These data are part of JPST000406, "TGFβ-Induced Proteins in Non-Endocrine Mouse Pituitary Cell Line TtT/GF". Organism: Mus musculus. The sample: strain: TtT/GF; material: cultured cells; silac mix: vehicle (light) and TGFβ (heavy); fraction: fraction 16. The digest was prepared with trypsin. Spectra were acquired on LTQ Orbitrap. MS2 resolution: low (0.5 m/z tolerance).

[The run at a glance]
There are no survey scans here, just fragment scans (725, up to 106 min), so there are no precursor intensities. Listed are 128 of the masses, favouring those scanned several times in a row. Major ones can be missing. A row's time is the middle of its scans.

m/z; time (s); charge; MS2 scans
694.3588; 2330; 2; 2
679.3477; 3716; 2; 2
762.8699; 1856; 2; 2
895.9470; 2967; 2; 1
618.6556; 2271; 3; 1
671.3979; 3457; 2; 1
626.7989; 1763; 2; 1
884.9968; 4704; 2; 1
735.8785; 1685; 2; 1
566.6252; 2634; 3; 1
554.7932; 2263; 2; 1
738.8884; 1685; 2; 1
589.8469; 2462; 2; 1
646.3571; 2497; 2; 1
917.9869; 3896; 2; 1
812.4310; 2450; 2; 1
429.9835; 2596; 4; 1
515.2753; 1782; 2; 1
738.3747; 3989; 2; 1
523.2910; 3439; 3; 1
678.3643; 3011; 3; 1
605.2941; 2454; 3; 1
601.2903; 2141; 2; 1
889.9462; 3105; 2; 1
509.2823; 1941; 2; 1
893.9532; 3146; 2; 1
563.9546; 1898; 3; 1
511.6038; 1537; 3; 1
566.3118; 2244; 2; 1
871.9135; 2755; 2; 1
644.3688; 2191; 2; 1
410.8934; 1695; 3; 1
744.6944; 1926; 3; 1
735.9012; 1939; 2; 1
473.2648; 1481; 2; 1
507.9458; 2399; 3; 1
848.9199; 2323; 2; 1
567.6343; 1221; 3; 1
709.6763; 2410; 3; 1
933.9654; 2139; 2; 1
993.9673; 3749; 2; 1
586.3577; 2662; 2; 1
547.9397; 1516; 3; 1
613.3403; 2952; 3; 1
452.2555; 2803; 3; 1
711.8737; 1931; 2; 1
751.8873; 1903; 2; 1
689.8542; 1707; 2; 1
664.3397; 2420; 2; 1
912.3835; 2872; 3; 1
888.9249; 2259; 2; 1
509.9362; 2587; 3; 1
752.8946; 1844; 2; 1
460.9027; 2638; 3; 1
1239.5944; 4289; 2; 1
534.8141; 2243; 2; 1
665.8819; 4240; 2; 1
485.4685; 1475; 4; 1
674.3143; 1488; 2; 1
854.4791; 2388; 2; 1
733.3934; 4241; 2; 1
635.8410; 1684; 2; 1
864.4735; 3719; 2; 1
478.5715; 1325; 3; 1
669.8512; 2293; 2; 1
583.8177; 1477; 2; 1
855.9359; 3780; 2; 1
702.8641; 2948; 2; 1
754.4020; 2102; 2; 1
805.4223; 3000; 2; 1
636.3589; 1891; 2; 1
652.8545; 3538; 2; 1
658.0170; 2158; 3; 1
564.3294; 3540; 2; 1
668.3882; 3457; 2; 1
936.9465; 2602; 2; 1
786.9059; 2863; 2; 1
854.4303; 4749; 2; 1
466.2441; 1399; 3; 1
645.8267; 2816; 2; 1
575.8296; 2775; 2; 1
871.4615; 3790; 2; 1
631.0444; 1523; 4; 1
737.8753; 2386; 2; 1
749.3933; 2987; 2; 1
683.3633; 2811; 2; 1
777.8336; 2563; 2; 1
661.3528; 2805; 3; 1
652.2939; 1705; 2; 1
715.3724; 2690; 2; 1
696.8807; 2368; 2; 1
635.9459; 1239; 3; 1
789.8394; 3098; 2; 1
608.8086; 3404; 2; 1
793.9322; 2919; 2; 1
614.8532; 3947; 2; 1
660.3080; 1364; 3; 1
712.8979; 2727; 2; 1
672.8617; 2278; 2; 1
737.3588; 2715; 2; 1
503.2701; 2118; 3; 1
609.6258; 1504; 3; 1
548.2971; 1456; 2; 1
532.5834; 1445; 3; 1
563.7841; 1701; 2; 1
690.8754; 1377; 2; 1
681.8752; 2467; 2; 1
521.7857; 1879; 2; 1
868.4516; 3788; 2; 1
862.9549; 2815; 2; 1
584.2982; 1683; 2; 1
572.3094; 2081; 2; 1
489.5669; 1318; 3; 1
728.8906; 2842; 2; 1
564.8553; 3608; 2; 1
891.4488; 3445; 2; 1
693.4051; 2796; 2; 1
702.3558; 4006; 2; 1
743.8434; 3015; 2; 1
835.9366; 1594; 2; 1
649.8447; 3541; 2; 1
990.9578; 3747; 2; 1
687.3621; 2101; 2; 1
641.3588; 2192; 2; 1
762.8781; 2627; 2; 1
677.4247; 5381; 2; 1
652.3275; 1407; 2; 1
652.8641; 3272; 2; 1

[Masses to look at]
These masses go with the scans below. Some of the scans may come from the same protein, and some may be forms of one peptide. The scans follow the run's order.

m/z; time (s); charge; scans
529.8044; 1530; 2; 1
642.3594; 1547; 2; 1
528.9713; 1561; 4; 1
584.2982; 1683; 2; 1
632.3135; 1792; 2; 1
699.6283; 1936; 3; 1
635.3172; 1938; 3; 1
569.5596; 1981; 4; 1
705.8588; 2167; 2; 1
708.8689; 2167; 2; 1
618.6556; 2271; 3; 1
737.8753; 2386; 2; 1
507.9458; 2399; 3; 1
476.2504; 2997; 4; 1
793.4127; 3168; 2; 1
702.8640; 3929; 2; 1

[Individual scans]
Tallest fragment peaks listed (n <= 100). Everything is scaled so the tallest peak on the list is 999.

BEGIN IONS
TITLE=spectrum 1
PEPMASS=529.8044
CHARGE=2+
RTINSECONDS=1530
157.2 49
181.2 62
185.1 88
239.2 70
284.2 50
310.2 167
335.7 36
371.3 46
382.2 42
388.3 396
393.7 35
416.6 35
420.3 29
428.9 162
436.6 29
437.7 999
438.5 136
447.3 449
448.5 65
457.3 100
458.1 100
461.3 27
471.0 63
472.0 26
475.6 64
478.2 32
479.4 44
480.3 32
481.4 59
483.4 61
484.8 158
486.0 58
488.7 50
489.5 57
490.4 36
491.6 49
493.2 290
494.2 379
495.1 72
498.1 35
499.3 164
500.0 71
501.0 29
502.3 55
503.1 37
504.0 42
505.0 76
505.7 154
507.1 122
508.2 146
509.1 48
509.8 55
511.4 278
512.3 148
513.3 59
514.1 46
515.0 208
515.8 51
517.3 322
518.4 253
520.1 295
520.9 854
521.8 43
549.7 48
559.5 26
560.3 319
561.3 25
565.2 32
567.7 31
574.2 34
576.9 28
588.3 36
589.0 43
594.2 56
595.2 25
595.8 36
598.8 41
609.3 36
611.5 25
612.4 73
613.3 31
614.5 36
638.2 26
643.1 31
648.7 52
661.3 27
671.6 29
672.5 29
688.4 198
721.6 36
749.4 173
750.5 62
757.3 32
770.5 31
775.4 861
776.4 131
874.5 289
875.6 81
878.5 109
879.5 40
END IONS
Interpretation: ALVSQLHER[Label:13C(6)], 0.99
From: Methylcrotonoyl-CoA carboxylase beta chain, mitochondrial (Mccc2, Q3ULD5)
Ions assigned:
181.2 y1
310.2 y2
447.3 y3
560.3 y4
688.4 y5
775.4 y6
388.3 y6++
874.5 y7
437.7 y7++
494.2 y8++
185.1 b2
284.2 b3
371.3 b4
499.3 b5
612.4 b6
749.4 b7
878.5 b8
428.9 y7-H2O++
157.2 a2
520.9 precursor-H2O++
561.3 y4 13C
613.3 b6 13C
750.5 b7 13C
776.4 y6 13C
875.6 y7 13C
879.5 b8 13C

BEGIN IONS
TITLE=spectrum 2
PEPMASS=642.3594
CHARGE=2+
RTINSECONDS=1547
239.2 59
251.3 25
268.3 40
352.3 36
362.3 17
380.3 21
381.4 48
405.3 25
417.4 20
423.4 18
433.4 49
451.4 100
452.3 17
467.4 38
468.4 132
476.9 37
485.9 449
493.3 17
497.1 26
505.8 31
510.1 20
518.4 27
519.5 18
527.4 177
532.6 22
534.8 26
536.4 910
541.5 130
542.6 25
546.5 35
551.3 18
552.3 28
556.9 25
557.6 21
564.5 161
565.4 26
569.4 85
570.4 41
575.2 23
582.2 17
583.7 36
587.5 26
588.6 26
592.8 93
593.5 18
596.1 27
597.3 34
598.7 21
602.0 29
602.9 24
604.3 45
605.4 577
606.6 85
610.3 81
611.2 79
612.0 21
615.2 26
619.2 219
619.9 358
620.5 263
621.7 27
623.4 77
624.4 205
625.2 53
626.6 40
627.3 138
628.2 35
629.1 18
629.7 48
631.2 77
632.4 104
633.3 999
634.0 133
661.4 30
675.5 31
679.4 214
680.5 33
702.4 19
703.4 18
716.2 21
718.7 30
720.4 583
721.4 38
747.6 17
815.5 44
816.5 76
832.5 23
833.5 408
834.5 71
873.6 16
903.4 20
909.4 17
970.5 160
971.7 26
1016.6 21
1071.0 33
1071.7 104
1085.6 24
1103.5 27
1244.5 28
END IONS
Interpretation: VLTHIDHSLSR[Label:13C(6)], 0.99
From: Methionine--tRNA ligase, cytoplasmic (Mars1, Q68FL6)
Ions assigned:
268.3 y2
381.4 y3
468.4 y4
605.4 y5
720.4 y6
833.5 y7
970.5 y8
485.9 y8++
1071.7 y9
536.4 y9++
592.8 y10++
451.4 b4
564.5 b5
679.4 b6
1016.6 b9
251.3 y2-NH3
815.5 y7-H2O
527.4 y9-H2O++
433.4 b4-H2O
546.5 b5-H2O
661.4 b6-H2O
1085.6 b10-H2O
633.3 precursor-H2O++
452.3 b4 13C
565.4 b5 13C
680.5 b6 13C
721.4 y6 13C
834.5 y7 13C

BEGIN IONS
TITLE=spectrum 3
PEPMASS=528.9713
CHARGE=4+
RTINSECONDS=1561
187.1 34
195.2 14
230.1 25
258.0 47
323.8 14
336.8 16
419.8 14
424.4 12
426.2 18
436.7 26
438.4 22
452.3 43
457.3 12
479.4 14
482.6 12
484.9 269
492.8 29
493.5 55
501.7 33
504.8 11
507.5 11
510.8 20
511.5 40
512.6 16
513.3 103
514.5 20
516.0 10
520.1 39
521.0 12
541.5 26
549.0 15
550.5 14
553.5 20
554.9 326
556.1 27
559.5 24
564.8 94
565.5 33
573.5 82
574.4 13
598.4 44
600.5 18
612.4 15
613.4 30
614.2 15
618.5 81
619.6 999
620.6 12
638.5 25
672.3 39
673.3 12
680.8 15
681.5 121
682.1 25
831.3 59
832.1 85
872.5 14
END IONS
Interpretation: AWGHPC[Carbamidomethyl]EM[Oxidation]C[Carbamidomethyl]PAQPHPC[Carbamidomethyl]R[Label:13C(6)], 0.99
From: Fibrillin-1 (Fbn1, Q61554)
Ions assigned:
438.4 y3
672.3 y5
484.9 y8++
564.8 y9++
638.5 y10++
831.3 y13++
554.9 y13+++
619.6 y15+++
681.5 y16+++
258.0 b2
452.3 b4
493.5 b8++
573.5 b9++
230.1 a2
673.3 y5 13C

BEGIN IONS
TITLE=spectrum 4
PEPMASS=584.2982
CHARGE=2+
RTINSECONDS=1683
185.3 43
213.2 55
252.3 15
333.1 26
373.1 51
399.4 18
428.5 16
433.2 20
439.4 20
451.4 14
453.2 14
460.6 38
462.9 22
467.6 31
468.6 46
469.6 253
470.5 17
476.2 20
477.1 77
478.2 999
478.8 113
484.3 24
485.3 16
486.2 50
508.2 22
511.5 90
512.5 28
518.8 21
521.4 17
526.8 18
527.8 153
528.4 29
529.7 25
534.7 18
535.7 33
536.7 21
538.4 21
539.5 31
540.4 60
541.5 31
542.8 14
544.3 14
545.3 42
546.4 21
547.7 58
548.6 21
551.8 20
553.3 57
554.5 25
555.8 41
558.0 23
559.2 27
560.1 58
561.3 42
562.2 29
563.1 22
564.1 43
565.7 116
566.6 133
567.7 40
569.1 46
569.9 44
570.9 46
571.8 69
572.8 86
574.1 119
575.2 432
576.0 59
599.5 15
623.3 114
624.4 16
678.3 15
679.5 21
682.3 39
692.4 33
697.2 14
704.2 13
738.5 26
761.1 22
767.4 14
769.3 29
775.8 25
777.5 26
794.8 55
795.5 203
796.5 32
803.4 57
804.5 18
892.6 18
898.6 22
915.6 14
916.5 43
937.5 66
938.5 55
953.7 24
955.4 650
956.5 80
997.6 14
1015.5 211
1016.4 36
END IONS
Interpretation: LVC[Carbamidomethyl]GDHSFVK[Label:13C(6)], 0.99
From: Interferon-activable protein 205-A (Ifi205a, Q8CGE8) (or a close relative)
Ions assigned:
486.2 y4
623.3 y5
738.5 y6
795.5 y7
955.4 y8
478.2 y8++
527.8 y9++
213.2 b2
373.1 b3
545.3 b5
682.3 b6
769.3 b7
916.5 b8
1015.5 b9
777.5 y7-H2O
937.5 y8-H2O
185.3 a2
575.2 precursor-H2O++
624.4 y5 13C
796.5 y7 13C
956.5 y8 13C
1016.4 b9 13C

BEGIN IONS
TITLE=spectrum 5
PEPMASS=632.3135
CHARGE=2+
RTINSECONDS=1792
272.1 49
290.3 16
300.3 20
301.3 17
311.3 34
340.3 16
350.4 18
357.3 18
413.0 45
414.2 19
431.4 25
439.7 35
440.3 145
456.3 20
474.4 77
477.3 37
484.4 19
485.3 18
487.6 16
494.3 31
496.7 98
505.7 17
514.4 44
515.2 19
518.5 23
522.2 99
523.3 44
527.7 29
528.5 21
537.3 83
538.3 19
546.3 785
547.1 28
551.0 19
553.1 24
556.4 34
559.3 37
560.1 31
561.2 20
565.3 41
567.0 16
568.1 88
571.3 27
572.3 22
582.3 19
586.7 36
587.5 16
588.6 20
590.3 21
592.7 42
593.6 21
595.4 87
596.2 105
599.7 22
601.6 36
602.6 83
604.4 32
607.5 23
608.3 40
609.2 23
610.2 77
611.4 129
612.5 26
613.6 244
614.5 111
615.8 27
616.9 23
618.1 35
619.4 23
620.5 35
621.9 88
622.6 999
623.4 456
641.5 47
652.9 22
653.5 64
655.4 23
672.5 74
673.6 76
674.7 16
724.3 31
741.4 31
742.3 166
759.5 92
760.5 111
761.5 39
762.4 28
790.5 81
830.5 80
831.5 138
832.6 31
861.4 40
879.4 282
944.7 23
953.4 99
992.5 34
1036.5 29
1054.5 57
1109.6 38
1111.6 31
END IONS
Interpretation: GDVLHMHYTGK[Label:13C(6)], 0.99
From: Peptidyl-prolyl cis-trans isomerase FKBP2 (Fkbp2, P45878)
Ions assigned:
311.3 y3
474.4 y4
611.4 y5
742.3 y6
879.4 y7
440.3 y7++
992.5 y8
496.7 y8++
546.3 y9++
272.1 b3
522.2 b5
790.5 b7
953.4 b8
1054.5 b9
1111.6 b10
456.3 y4-H2O
724.3 y6-H2O
861.4 y7-H2O
537.3 y9-H2O++
1036.5 b9-H2O
494.3 a5
523.3 b5 13C
612.5 y5 13C

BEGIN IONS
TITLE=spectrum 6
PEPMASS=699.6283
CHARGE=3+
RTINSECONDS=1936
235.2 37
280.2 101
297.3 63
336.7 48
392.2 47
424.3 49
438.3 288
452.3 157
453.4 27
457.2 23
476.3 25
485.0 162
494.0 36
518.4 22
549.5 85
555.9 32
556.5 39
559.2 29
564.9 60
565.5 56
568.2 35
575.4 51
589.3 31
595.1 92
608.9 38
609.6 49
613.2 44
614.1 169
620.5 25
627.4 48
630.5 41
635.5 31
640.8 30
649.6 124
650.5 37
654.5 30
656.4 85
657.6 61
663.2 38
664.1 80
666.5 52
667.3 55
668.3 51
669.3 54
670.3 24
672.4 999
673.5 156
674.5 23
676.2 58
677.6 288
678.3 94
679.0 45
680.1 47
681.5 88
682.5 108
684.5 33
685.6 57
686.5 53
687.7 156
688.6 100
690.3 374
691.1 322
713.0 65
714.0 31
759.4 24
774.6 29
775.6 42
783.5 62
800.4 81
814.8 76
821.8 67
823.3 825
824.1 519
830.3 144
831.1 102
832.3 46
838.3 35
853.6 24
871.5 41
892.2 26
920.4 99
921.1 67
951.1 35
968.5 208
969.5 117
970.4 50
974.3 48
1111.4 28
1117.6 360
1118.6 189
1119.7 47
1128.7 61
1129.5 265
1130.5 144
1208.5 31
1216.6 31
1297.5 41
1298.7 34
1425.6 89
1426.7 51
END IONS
Compared with scan 3, this peptide measures about 15.99 Da lighter. The peaks in common include scan 3's b4, y3, y5, y8++ and y9++. Moved by the same mass, divided by the ion's charge: that scan's y10++ to 630.5, y13++ to 823.3.
Interpretation: AWGHPC[Carbamidomethyl]EMC[Carbamidomethyl]PAQPHPC[Carbamidomethyl]R[Label:13C(6)], 0.99
From: Fibrillin-1 (Fbn1, Q61554)
Ions assigned:
438.3 y3
575.4 y4
672.4 y5
800.4 y6
871.5 y7
968.5 y8
485.0 y8++
564.9 y9++
630.5 y10++
823.3 y13++
595.1 y14+++
920.4 y15++
452.3 b4
1129.5 b9
1297.5 b11
649.6 b11++
1425.6 b12
830.3 b14++
783.5 y6-NH3
1208.5 b10-H2O
549.5 b5 or y13+++
614.1 b10++ or y15+++
453.4 b4 13C
673.5 y5 13C
1130.5 b9 13C
1298.7 b11 13C
1426.7 b12 13C

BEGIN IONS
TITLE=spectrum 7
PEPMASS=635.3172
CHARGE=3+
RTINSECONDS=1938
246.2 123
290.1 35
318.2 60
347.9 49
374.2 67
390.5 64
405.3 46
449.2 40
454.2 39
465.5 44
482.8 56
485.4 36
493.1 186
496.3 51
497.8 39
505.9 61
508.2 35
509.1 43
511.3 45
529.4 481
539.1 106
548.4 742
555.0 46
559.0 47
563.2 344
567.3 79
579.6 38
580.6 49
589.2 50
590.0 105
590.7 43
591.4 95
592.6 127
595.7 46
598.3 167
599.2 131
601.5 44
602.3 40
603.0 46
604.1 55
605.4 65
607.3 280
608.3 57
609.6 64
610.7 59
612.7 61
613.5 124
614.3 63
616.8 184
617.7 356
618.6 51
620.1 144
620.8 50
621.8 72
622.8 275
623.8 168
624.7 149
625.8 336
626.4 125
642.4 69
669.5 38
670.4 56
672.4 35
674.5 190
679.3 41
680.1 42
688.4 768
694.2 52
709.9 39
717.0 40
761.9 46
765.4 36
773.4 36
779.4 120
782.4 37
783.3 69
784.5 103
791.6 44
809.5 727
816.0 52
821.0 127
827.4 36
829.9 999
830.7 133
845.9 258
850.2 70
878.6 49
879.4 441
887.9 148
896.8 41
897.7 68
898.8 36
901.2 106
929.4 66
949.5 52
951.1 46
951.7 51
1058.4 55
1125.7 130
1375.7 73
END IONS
Interpretation: GRPAPSQDMGQHLPGEVK, 0.99
From: Solute carrier family 38 member 10 (Slc38a10, Q5I012)
Ions assigned:
246.2 y2
529.4 y5
642.4 y6
779.4 y7
482.8 y9++
548.4 y10++
845.9 y16++
616.8 y17+++
809.5 b8
1125.7 b11
563.2 b11++
1375.7 b13
688.4 b13++
829.9 b16++
879.4 b17++
511.3 y5-H2O
622.8 b12-H2O++
821.0 b16-H2O++

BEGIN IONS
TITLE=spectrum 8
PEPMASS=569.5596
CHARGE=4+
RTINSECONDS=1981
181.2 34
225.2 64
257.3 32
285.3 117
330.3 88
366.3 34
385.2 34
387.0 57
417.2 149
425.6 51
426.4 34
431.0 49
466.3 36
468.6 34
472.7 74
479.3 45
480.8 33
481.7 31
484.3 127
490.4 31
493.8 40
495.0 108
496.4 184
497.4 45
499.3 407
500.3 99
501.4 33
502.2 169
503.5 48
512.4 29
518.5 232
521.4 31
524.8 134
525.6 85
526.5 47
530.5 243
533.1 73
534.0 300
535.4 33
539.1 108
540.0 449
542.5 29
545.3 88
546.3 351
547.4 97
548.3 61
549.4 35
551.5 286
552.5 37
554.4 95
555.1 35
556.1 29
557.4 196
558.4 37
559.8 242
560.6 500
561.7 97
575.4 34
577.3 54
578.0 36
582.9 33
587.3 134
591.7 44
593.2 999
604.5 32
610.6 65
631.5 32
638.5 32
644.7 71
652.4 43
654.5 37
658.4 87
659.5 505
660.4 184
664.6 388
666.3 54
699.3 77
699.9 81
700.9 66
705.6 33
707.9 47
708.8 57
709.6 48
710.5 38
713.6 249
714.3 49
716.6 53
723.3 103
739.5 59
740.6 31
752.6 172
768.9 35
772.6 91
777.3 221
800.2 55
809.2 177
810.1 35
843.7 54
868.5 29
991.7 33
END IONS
Interpretation: HFVDSHHQK[Label:13C(6)]PVNAIIEHVR[Label:13C(6)], 0.99
From: Staphylococcal nuclease domain-containing protein 1 (Snd1, Q78PY7)
Ions assigned:
181.2 y1
417.2 y3
546.3 y4
659.5 y5
330.3 y5++
772.6 y6
777.3 y13++
518.5 y13+++
593.2 y15+++
664.6 y17+++
713.6 y18+++
285.3 b2
499.3 b4
723.3 b6
495.0 b8++
752.6 b13++
502.2 b13+++
809.2 b14++
540.0 b14+++
500.3 b4 13C
547.4 y4 13C
660.4 y5 13C

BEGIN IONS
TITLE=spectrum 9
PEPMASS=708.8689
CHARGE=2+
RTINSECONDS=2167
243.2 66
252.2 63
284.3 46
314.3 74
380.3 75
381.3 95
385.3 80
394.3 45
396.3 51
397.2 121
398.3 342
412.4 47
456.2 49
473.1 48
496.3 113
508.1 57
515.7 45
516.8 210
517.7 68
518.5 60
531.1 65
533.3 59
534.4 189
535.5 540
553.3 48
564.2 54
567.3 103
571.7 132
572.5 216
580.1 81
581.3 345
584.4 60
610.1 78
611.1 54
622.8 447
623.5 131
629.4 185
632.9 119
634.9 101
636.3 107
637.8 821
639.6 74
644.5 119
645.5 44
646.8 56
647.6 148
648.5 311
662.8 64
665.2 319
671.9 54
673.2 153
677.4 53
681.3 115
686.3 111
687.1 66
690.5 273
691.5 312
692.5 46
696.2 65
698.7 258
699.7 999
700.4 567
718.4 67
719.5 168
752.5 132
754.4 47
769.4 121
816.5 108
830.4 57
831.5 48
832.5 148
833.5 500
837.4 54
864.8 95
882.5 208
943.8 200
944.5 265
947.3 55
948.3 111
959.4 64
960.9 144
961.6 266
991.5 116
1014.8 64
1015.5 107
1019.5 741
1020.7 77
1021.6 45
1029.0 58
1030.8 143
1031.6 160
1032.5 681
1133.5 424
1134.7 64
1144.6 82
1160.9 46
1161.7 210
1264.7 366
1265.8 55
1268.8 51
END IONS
Interpretation: AALEAQNALHNMK[Label:13C(6)], 0.99
From: CUGBP Elav-like family member 1 (Celf1, P28659)
Ions assigned:
284.3 y2
398.3 y3
535.5 y4
648.5 y5
719.5 y6
833.5 y7
961.6 y8
1032.5 y9
516.8 y9++
1161.7 y10
581.3 y10++
637.8 y11++
385.3 b4
456.2 b5
584.4 b6
769.4 b8
882.5 b9
1019.5 b10
1133.5 b11
1264.7 b12
632.9 b12++
380.3 y3-H2O
381.3 y3-NH3
816.5 y7-NH3
944.5 y8-NH3
1015.5 y9-NH3
1144.6 y10-NH3
681.3 b7-NH3
752.5 b8-NH3
567.3 b6-NH3 or b11++
699.7 precursor-H2O++
1020.7 b10 13C
1134.7 b11 13C
1265.8 b12 13C

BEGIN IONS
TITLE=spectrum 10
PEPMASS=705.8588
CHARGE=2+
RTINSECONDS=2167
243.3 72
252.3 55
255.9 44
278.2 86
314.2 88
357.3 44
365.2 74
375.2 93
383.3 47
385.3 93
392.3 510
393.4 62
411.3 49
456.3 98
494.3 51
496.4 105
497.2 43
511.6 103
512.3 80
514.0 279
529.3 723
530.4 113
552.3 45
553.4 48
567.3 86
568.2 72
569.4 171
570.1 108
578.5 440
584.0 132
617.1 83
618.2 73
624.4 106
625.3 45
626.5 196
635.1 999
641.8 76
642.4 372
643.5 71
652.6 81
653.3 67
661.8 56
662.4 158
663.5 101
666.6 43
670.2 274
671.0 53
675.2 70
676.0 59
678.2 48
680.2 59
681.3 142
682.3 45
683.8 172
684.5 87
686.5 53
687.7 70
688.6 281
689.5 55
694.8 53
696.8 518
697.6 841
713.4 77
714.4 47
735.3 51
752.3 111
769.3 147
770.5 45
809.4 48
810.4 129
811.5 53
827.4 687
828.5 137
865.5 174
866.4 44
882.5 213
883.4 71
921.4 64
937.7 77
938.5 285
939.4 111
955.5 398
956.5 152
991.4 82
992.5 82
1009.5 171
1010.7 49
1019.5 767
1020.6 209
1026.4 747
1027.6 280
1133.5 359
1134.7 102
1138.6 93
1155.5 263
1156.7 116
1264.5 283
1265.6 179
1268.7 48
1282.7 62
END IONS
Compared with scan 9, this peptide measures about 6.02 Da lighter. The peaks in common include scan 9's b4, b5, b8, b9, b10, b11 and b12. Shifted by that mass: that scan's y2 to 278.2, y3 to 392.3, y4 to 529.3, y5 to 642.4, y6 to 713.4.
Interpretation: AALEAQNALHNMK, 0.99
From: CUGBP Elav-like family member 1 (Celf1, P28659)
Ions assigned:
278.2 y2
392.3 y3
529.3 y4
642.4 y5
713.4 y6
827.4 y7
955.5 y8
1026.4 y9
514.0 y9++
1155.5 y10
578.5 y10++
1268.7 y11
635.1 y11++
385.3 b4
456.3 b5
769.3 b8
882.5 b9
1019.5 b10
1133.5 b11
1264.5 b12
375.2 y3-NH3
809.4 y7-H2O
810.4 y7-NH3
938.5 y8-NH3
1009.5 y9-NH3
680.2 b7-H2O
681.3 b7-NH3
752.3 b8-NH3
865.5 b9-NH3
567.3 b6-NH3 or b11++
696.8 precursor-H2O++
393.4 y3 13C
530.4 y4 13C
643.5 y5 13C
682.3 b7-NH3 13C
714.4 y6 13C
770.5 b8 13C
811.5 y7-NH3 13C
828.5 y7 13C
866.4 b9-NH3 13C
883.4 b9 13C
939.4 y8-NH3 13C
956.5 y8 13C
1010.7 y9-NH3 13C
1020.6 b10 13C
1027.6 y9 13C
1156.7 y10 13C
1265.6 b12 13C

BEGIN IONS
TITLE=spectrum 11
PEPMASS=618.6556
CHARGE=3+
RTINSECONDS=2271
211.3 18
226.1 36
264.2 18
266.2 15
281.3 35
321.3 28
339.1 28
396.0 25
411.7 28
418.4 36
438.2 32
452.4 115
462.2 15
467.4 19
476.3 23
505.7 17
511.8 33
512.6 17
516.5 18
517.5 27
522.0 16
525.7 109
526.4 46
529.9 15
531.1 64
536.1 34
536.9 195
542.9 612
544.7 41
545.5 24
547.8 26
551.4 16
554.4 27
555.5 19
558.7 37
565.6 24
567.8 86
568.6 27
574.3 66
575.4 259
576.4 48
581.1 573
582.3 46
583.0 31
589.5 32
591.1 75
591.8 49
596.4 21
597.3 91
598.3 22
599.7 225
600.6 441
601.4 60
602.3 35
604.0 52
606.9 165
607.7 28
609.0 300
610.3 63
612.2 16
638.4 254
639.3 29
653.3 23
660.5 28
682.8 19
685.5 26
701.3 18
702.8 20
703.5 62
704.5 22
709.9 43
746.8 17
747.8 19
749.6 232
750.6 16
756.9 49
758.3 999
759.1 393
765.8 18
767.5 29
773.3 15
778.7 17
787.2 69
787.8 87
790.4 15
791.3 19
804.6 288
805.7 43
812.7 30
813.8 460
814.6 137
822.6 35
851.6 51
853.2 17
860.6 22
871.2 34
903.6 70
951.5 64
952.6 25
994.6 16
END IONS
Interpretation: LPQPSDQHFTSVVHQK[Label:13C(6)], 0.99
From: Unconventional myosin-VI (Myo6, Q64331)
Ions assigned:
281.3 y2
703.5 y6
804.6 y7
951.5 y8
609.0 y10++
758.3 y13++
822.6 y14++
871.2 y15++
581.1 y15+++
339.1 b3
638.4 b6
903.6 b8
452.4 b8++
787.8 b14++
685.5 y6-H2O
321.3 b3-H2O
525.7 b9++ or b14+++
575.4 y15-H2O+++ or y15-NH3+++
749.6 y13-H2O++ or b7-NH3
639.3 b6 13C
704.5 y6 13C
805.7 y7 13C
952.6 y8 13C

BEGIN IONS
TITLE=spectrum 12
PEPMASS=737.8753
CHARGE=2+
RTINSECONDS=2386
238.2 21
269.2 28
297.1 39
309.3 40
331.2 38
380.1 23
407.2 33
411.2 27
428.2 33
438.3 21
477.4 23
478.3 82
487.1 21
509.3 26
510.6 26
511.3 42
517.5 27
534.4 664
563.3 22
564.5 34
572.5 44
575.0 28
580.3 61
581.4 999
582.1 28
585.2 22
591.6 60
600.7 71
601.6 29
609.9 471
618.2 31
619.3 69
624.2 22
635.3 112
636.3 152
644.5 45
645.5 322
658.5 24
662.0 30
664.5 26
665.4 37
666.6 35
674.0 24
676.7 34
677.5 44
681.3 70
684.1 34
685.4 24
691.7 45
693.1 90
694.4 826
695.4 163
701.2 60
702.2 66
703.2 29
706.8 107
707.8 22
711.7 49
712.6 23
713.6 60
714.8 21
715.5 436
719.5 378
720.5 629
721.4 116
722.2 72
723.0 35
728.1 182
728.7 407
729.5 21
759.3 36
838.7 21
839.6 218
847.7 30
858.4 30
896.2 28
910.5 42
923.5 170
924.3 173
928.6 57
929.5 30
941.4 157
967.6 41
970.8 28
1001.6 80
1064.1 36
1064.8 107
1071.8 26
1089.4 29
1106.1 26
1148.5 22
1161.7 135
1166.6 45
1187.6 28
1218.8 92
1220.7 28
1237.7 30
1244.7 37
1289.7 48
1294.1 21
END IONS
Interpretation: GAQGPPGATGFPGAAGR[Label:13C(6)], 0.99
From: Collagen alpha-1(II) chain (Col2a1, P28481)
Ions assigned:
238.2 y2
309.3 y3
534.4 y6
839.6 y9
967.6 y11
1064.8 y12
1161.7 y13
581.4 y13++
1218.8 y14
609.9 y14++
411.2 b5
941.4 b11
1166.6 b14
1237.7 b15
297.1 b4-NH3
619.3 b8-NH3
719.5 b9-H2O
923.5 b11-H2O
1220.7 b15-NH3
728.7 precursor-H2O++

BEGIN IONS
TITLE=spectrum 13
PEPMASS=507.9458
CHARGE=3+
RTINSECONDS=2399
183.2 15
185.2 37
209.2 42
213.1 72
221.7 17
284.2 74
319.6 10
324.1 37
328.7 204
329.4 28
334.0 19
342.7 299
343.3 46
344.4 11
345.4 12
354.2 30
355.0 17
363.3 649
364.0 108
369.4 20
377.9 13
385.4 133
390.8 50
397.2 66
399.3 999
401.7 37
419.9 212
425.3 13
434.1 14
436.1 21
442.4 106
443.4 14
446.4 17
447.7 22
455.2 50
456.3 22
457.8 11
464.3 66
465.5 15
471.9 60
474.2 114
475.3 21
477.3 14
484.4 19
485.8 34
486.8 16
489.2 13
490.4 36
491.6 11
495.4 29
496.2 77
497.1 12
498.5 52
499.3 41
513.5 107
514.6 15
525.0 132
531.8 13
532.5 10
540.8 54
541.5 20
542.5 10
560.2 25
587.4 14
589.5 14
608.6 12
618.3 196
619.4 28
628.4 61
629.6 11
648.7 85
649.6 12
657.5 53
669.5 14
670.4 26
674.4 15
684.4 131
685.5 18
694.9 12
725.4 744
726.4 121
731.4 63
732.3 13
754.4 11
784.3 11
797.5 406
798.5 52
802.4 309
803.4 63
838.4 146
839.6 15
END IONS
Interpretation: AHQHPLLPDAPGIR, 0.99
From: Endosialin (Cd248, Q91V98)
Ions assigned:
442.4 y4
513.5 y5
628.4 y6
725.4 y7
363.3 y7++
838.4 y8
419.9 y8++
525.0 y10++
657.5 y12++
209.2 b2
474.2 b4
684.4 b6
342.7 b6++
797.5 b7
399.3 b7++
540.8 b10++
618.3 b12++
443.4 y4 13C
475.3 b4 13C
514.6 y5 13C
629.6 y6 13C
685.5 b6 13C
726.4 y7 13C
798.5 b7 13C
839.6 y8 13C

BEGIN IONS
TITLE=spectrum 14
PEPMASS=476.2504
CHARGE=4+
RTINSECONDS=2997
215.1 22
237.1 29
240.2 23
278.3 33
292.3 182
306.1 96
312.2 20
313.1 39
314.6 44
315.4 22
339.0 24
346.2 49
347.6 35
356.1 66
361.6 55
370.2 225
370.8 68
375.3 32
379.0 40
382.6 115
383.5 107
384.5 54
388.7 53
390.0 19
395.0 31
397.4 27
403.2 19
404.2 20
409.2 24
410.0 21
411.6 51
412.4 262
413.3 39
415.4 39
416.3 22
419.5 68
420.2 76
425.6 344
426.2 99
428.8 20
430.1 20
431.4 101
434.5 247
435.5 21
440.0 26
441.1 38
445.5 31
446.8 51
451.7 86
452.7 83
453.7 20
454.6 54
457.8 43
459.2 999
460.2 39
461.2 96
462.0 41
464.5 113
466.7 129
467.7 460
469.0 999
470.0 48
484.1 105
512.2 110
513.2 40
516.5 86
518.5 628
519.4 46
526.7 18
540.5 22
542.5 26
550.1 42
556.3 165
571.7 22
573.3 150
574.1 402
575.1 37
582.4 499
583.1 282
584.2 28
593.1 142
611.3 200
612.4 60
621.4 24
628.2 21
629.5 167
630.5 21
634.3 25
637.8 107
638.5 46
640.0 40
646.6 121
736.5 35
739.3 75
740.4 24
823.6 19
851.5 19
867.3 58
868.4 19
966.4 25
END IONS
Interpretation: VHC[Carbamidomethyl]DVQQVLGHLTHPR[Label:13C(6)], 0.99
From: Tubulin--tyrosine ligase-like protein 12 (Ttll12, Q3UDE2)
Ions assigned:
278.3 y2
415.4 y3
516.5 y4
629.5 y5
412.4 y7++
469.0 y8++
518.5 y9++
582.4 y10++
646.6 y11++
431.4 y11+++
464.5 y12+++
556.3 y14+++
237.1 b2
512.2 b4
611.3 b5
306.1 b5++
739.3 b6
370.2 b6++
867.3 b7
434.5 b7++
966.4 b8
425.6 b11+++ or y11-H2O+++
484.1 b8++ or a4
513.2 b4 13C
630.5 y5 13C
740.4 b6 13C
868.4 b7 13C

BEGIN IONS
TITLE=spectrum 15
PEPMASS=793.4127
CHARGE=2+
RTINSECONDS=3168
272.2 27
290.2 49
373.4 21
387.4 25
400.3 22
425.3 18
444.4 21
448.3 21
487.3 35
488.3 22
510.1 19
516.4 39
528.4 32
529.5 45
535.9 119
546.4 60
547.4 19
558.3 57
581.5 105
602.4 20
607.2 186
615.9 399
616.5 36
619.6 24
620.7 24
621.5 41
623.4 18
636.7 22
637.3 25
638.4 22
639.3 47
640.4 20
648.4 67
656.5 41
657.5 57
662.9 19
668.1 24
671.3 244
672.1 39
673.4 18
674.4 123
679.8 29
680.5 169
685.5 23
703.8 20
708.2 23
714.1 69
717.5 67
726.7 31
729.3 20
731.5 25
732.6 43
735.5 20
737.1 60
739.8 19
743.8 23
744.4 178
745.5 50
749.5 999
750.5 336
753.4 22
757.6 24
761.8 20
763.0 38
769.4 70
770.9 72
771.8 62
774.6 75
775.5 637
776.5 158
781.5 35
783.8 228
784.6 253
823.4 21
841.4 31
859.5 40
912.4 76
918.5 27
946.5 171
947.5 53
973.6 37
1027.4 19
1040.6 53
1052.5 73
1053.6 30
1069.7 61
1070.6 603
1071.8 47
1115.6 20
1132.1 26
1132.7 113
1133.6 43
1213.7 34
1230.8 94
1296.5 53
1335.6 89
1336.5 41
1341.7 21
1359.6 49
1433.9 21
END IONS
Interpretation: LLEC[Carbamidomethyl]PWLQQQHK[Label:13C(6)], 0.99
From: Inositol 1,4,5-trisphosphate-gated calcium channel ITPR3 (Itpr3, P70227)
Ions assigned:
290.2 y2
546.4 y4
674.4 y5
973.6 y7
1070.6 y8
535.9 y8++
1230.8 y9
615.9 y9++
1359.6 y10
680.5 y10++
516.4 b4
912.4 b7
1040.6 b8
1296.5 b10
1433.9 b11
272.2 y2-H2O
528.4 y4-H2O
657.5 y5-NH3
1213.7 y9-NH3
1341.7 y10-H2O
671.3 y10-H2O++
781.5 b6-H2O
784.6 precursor-H2O++
547.4 y4 13C
1071.8 y8 13C

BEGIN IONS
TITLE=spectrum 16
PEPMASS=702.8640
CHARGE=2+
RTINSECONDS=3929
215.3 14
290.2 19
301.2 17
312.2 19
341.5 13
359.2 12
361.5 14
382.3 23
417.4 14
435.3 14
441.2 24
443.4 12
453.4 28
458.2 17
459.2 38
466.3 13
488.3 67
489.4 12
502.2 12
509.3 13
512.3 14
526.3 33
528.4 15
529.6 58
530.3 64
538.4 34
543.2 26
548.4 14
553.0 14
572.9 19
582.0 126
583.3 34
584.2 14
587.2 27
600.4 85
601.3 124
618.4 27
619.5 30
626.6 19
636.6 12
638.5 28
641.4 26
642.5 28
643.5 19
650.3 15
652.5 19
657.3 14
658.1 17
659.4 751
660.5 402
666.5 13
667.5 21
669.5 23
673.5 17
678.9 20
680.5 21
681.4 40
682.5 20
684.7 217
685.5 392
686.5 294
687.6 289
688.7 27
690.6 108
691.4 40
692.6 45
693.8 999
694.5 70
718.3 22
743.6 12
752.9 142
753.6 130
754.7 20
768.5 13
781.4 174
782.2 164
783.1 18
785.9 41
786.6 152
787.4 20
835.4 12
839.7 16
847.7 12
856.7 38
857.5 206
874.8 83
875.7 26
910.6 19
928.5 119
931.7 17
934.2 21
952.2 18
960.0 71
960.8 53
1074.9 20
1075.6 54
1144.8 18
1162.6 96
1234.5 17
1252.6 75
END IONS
Interpretation: ELSFAAVSFYHK[Label:13C(6)], 0.99
From: Fatty acid synthase (Fasn, P19096)
Ions assigned:
453.4 y3
600.4 y4
786.6 y6
857.5 y7
928.5 y8
1075.6 y9
538.4 y9++
1162.6 y10
582.0 y10++
638.5 y11++
619.5 b6
718.3 b7
1252.6 b11
583.3 y4-NH3
459.2 b4-H2O
530.3 b5-H2O
601.3 b6-H2O
693.8 precursor-H2O++
584.2 y4-NH3 13C

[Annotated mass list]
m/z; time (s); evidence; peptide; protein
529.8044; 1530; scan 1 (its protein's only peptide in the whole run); ALVSQLHER[Label:13C(6)]; Mccc2 (rests on one peptide)
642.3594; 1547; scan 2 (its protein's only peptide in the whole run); VLTHIDHSLSR[Label:13C(6)]; Mars1 (rests on one peptide)
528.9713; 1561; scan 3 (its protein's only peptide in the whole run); AWGHPC[Carbamidomethyl]EM[Oxidation]C[Carbamidomethyl]PAQPHPC[Carbamidomethyl]R[Label:13C(6)]; Fbn1 (rests on one peptide)
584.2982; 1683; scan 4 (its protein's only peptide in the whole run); LVC[Carbamidomethyl]GDHSFVK[Label:13C(6)]; Ifi205a (or a close relative) (rests on one peptide)
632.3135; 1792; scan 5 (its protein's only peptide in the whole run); GDVLHMHYTGK[Label:13C(6)]; Fkbp2 (rests on one peptide)
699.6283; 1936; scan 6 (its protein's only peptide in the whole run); AWGHPC[Carbamidomethyl]EMC[Carbamidomethyl]PAQPHPC[Carbamidomethyl]R[Label:13C(6)]; Fbn1 (rests on one peptide)
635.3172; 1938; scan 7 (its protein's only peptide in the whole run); GRPAPSQDMGQHLPGEVK; Slc38a10 (rests on one peptide)
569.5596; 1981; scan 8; HFVDSHHQK[Label:13C(6)]PVNAIIEHVR[Label:13C(6)]; Snd1
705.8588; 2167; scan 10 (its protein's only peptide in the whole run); AALEAQNALHNMK; Celf1 (rests on one peptide)
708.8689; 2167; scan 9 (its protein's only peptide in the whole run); AALEAQNALHNMK[Label:13C(6)]; Celf1 (rests on one peptide)
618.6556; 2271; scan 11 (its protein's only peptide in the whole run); LPQPSDQHFTSVVHQK[Label:13C(6)]; Myo6 (rests on one peptide)
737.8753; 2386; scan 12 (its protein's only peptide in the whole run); GAQGPPGATGFPGAAGR[Label:13C(6)]; Col2a1 (rests on one peptide)
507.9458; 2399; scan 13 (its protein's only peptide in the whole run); AHQHPLLPDAPGIR; Cd248 (rests on one peptide)
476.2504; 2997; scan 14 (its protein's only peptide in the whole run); VHC[Carbamidomethyl]DVQQVLGHLTHPR[Label:13C(6)]; Ttll12 (rests on one peptide)
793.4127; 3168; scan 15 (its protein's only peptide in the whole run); LLEC[Carbamidomethyl]PWLQQQHK[Label:13C(6)]; Itpr3 (rests on one peptide)
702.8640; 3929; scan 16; ELSFAAVSFYHK[Label:13C(6)]; Fasn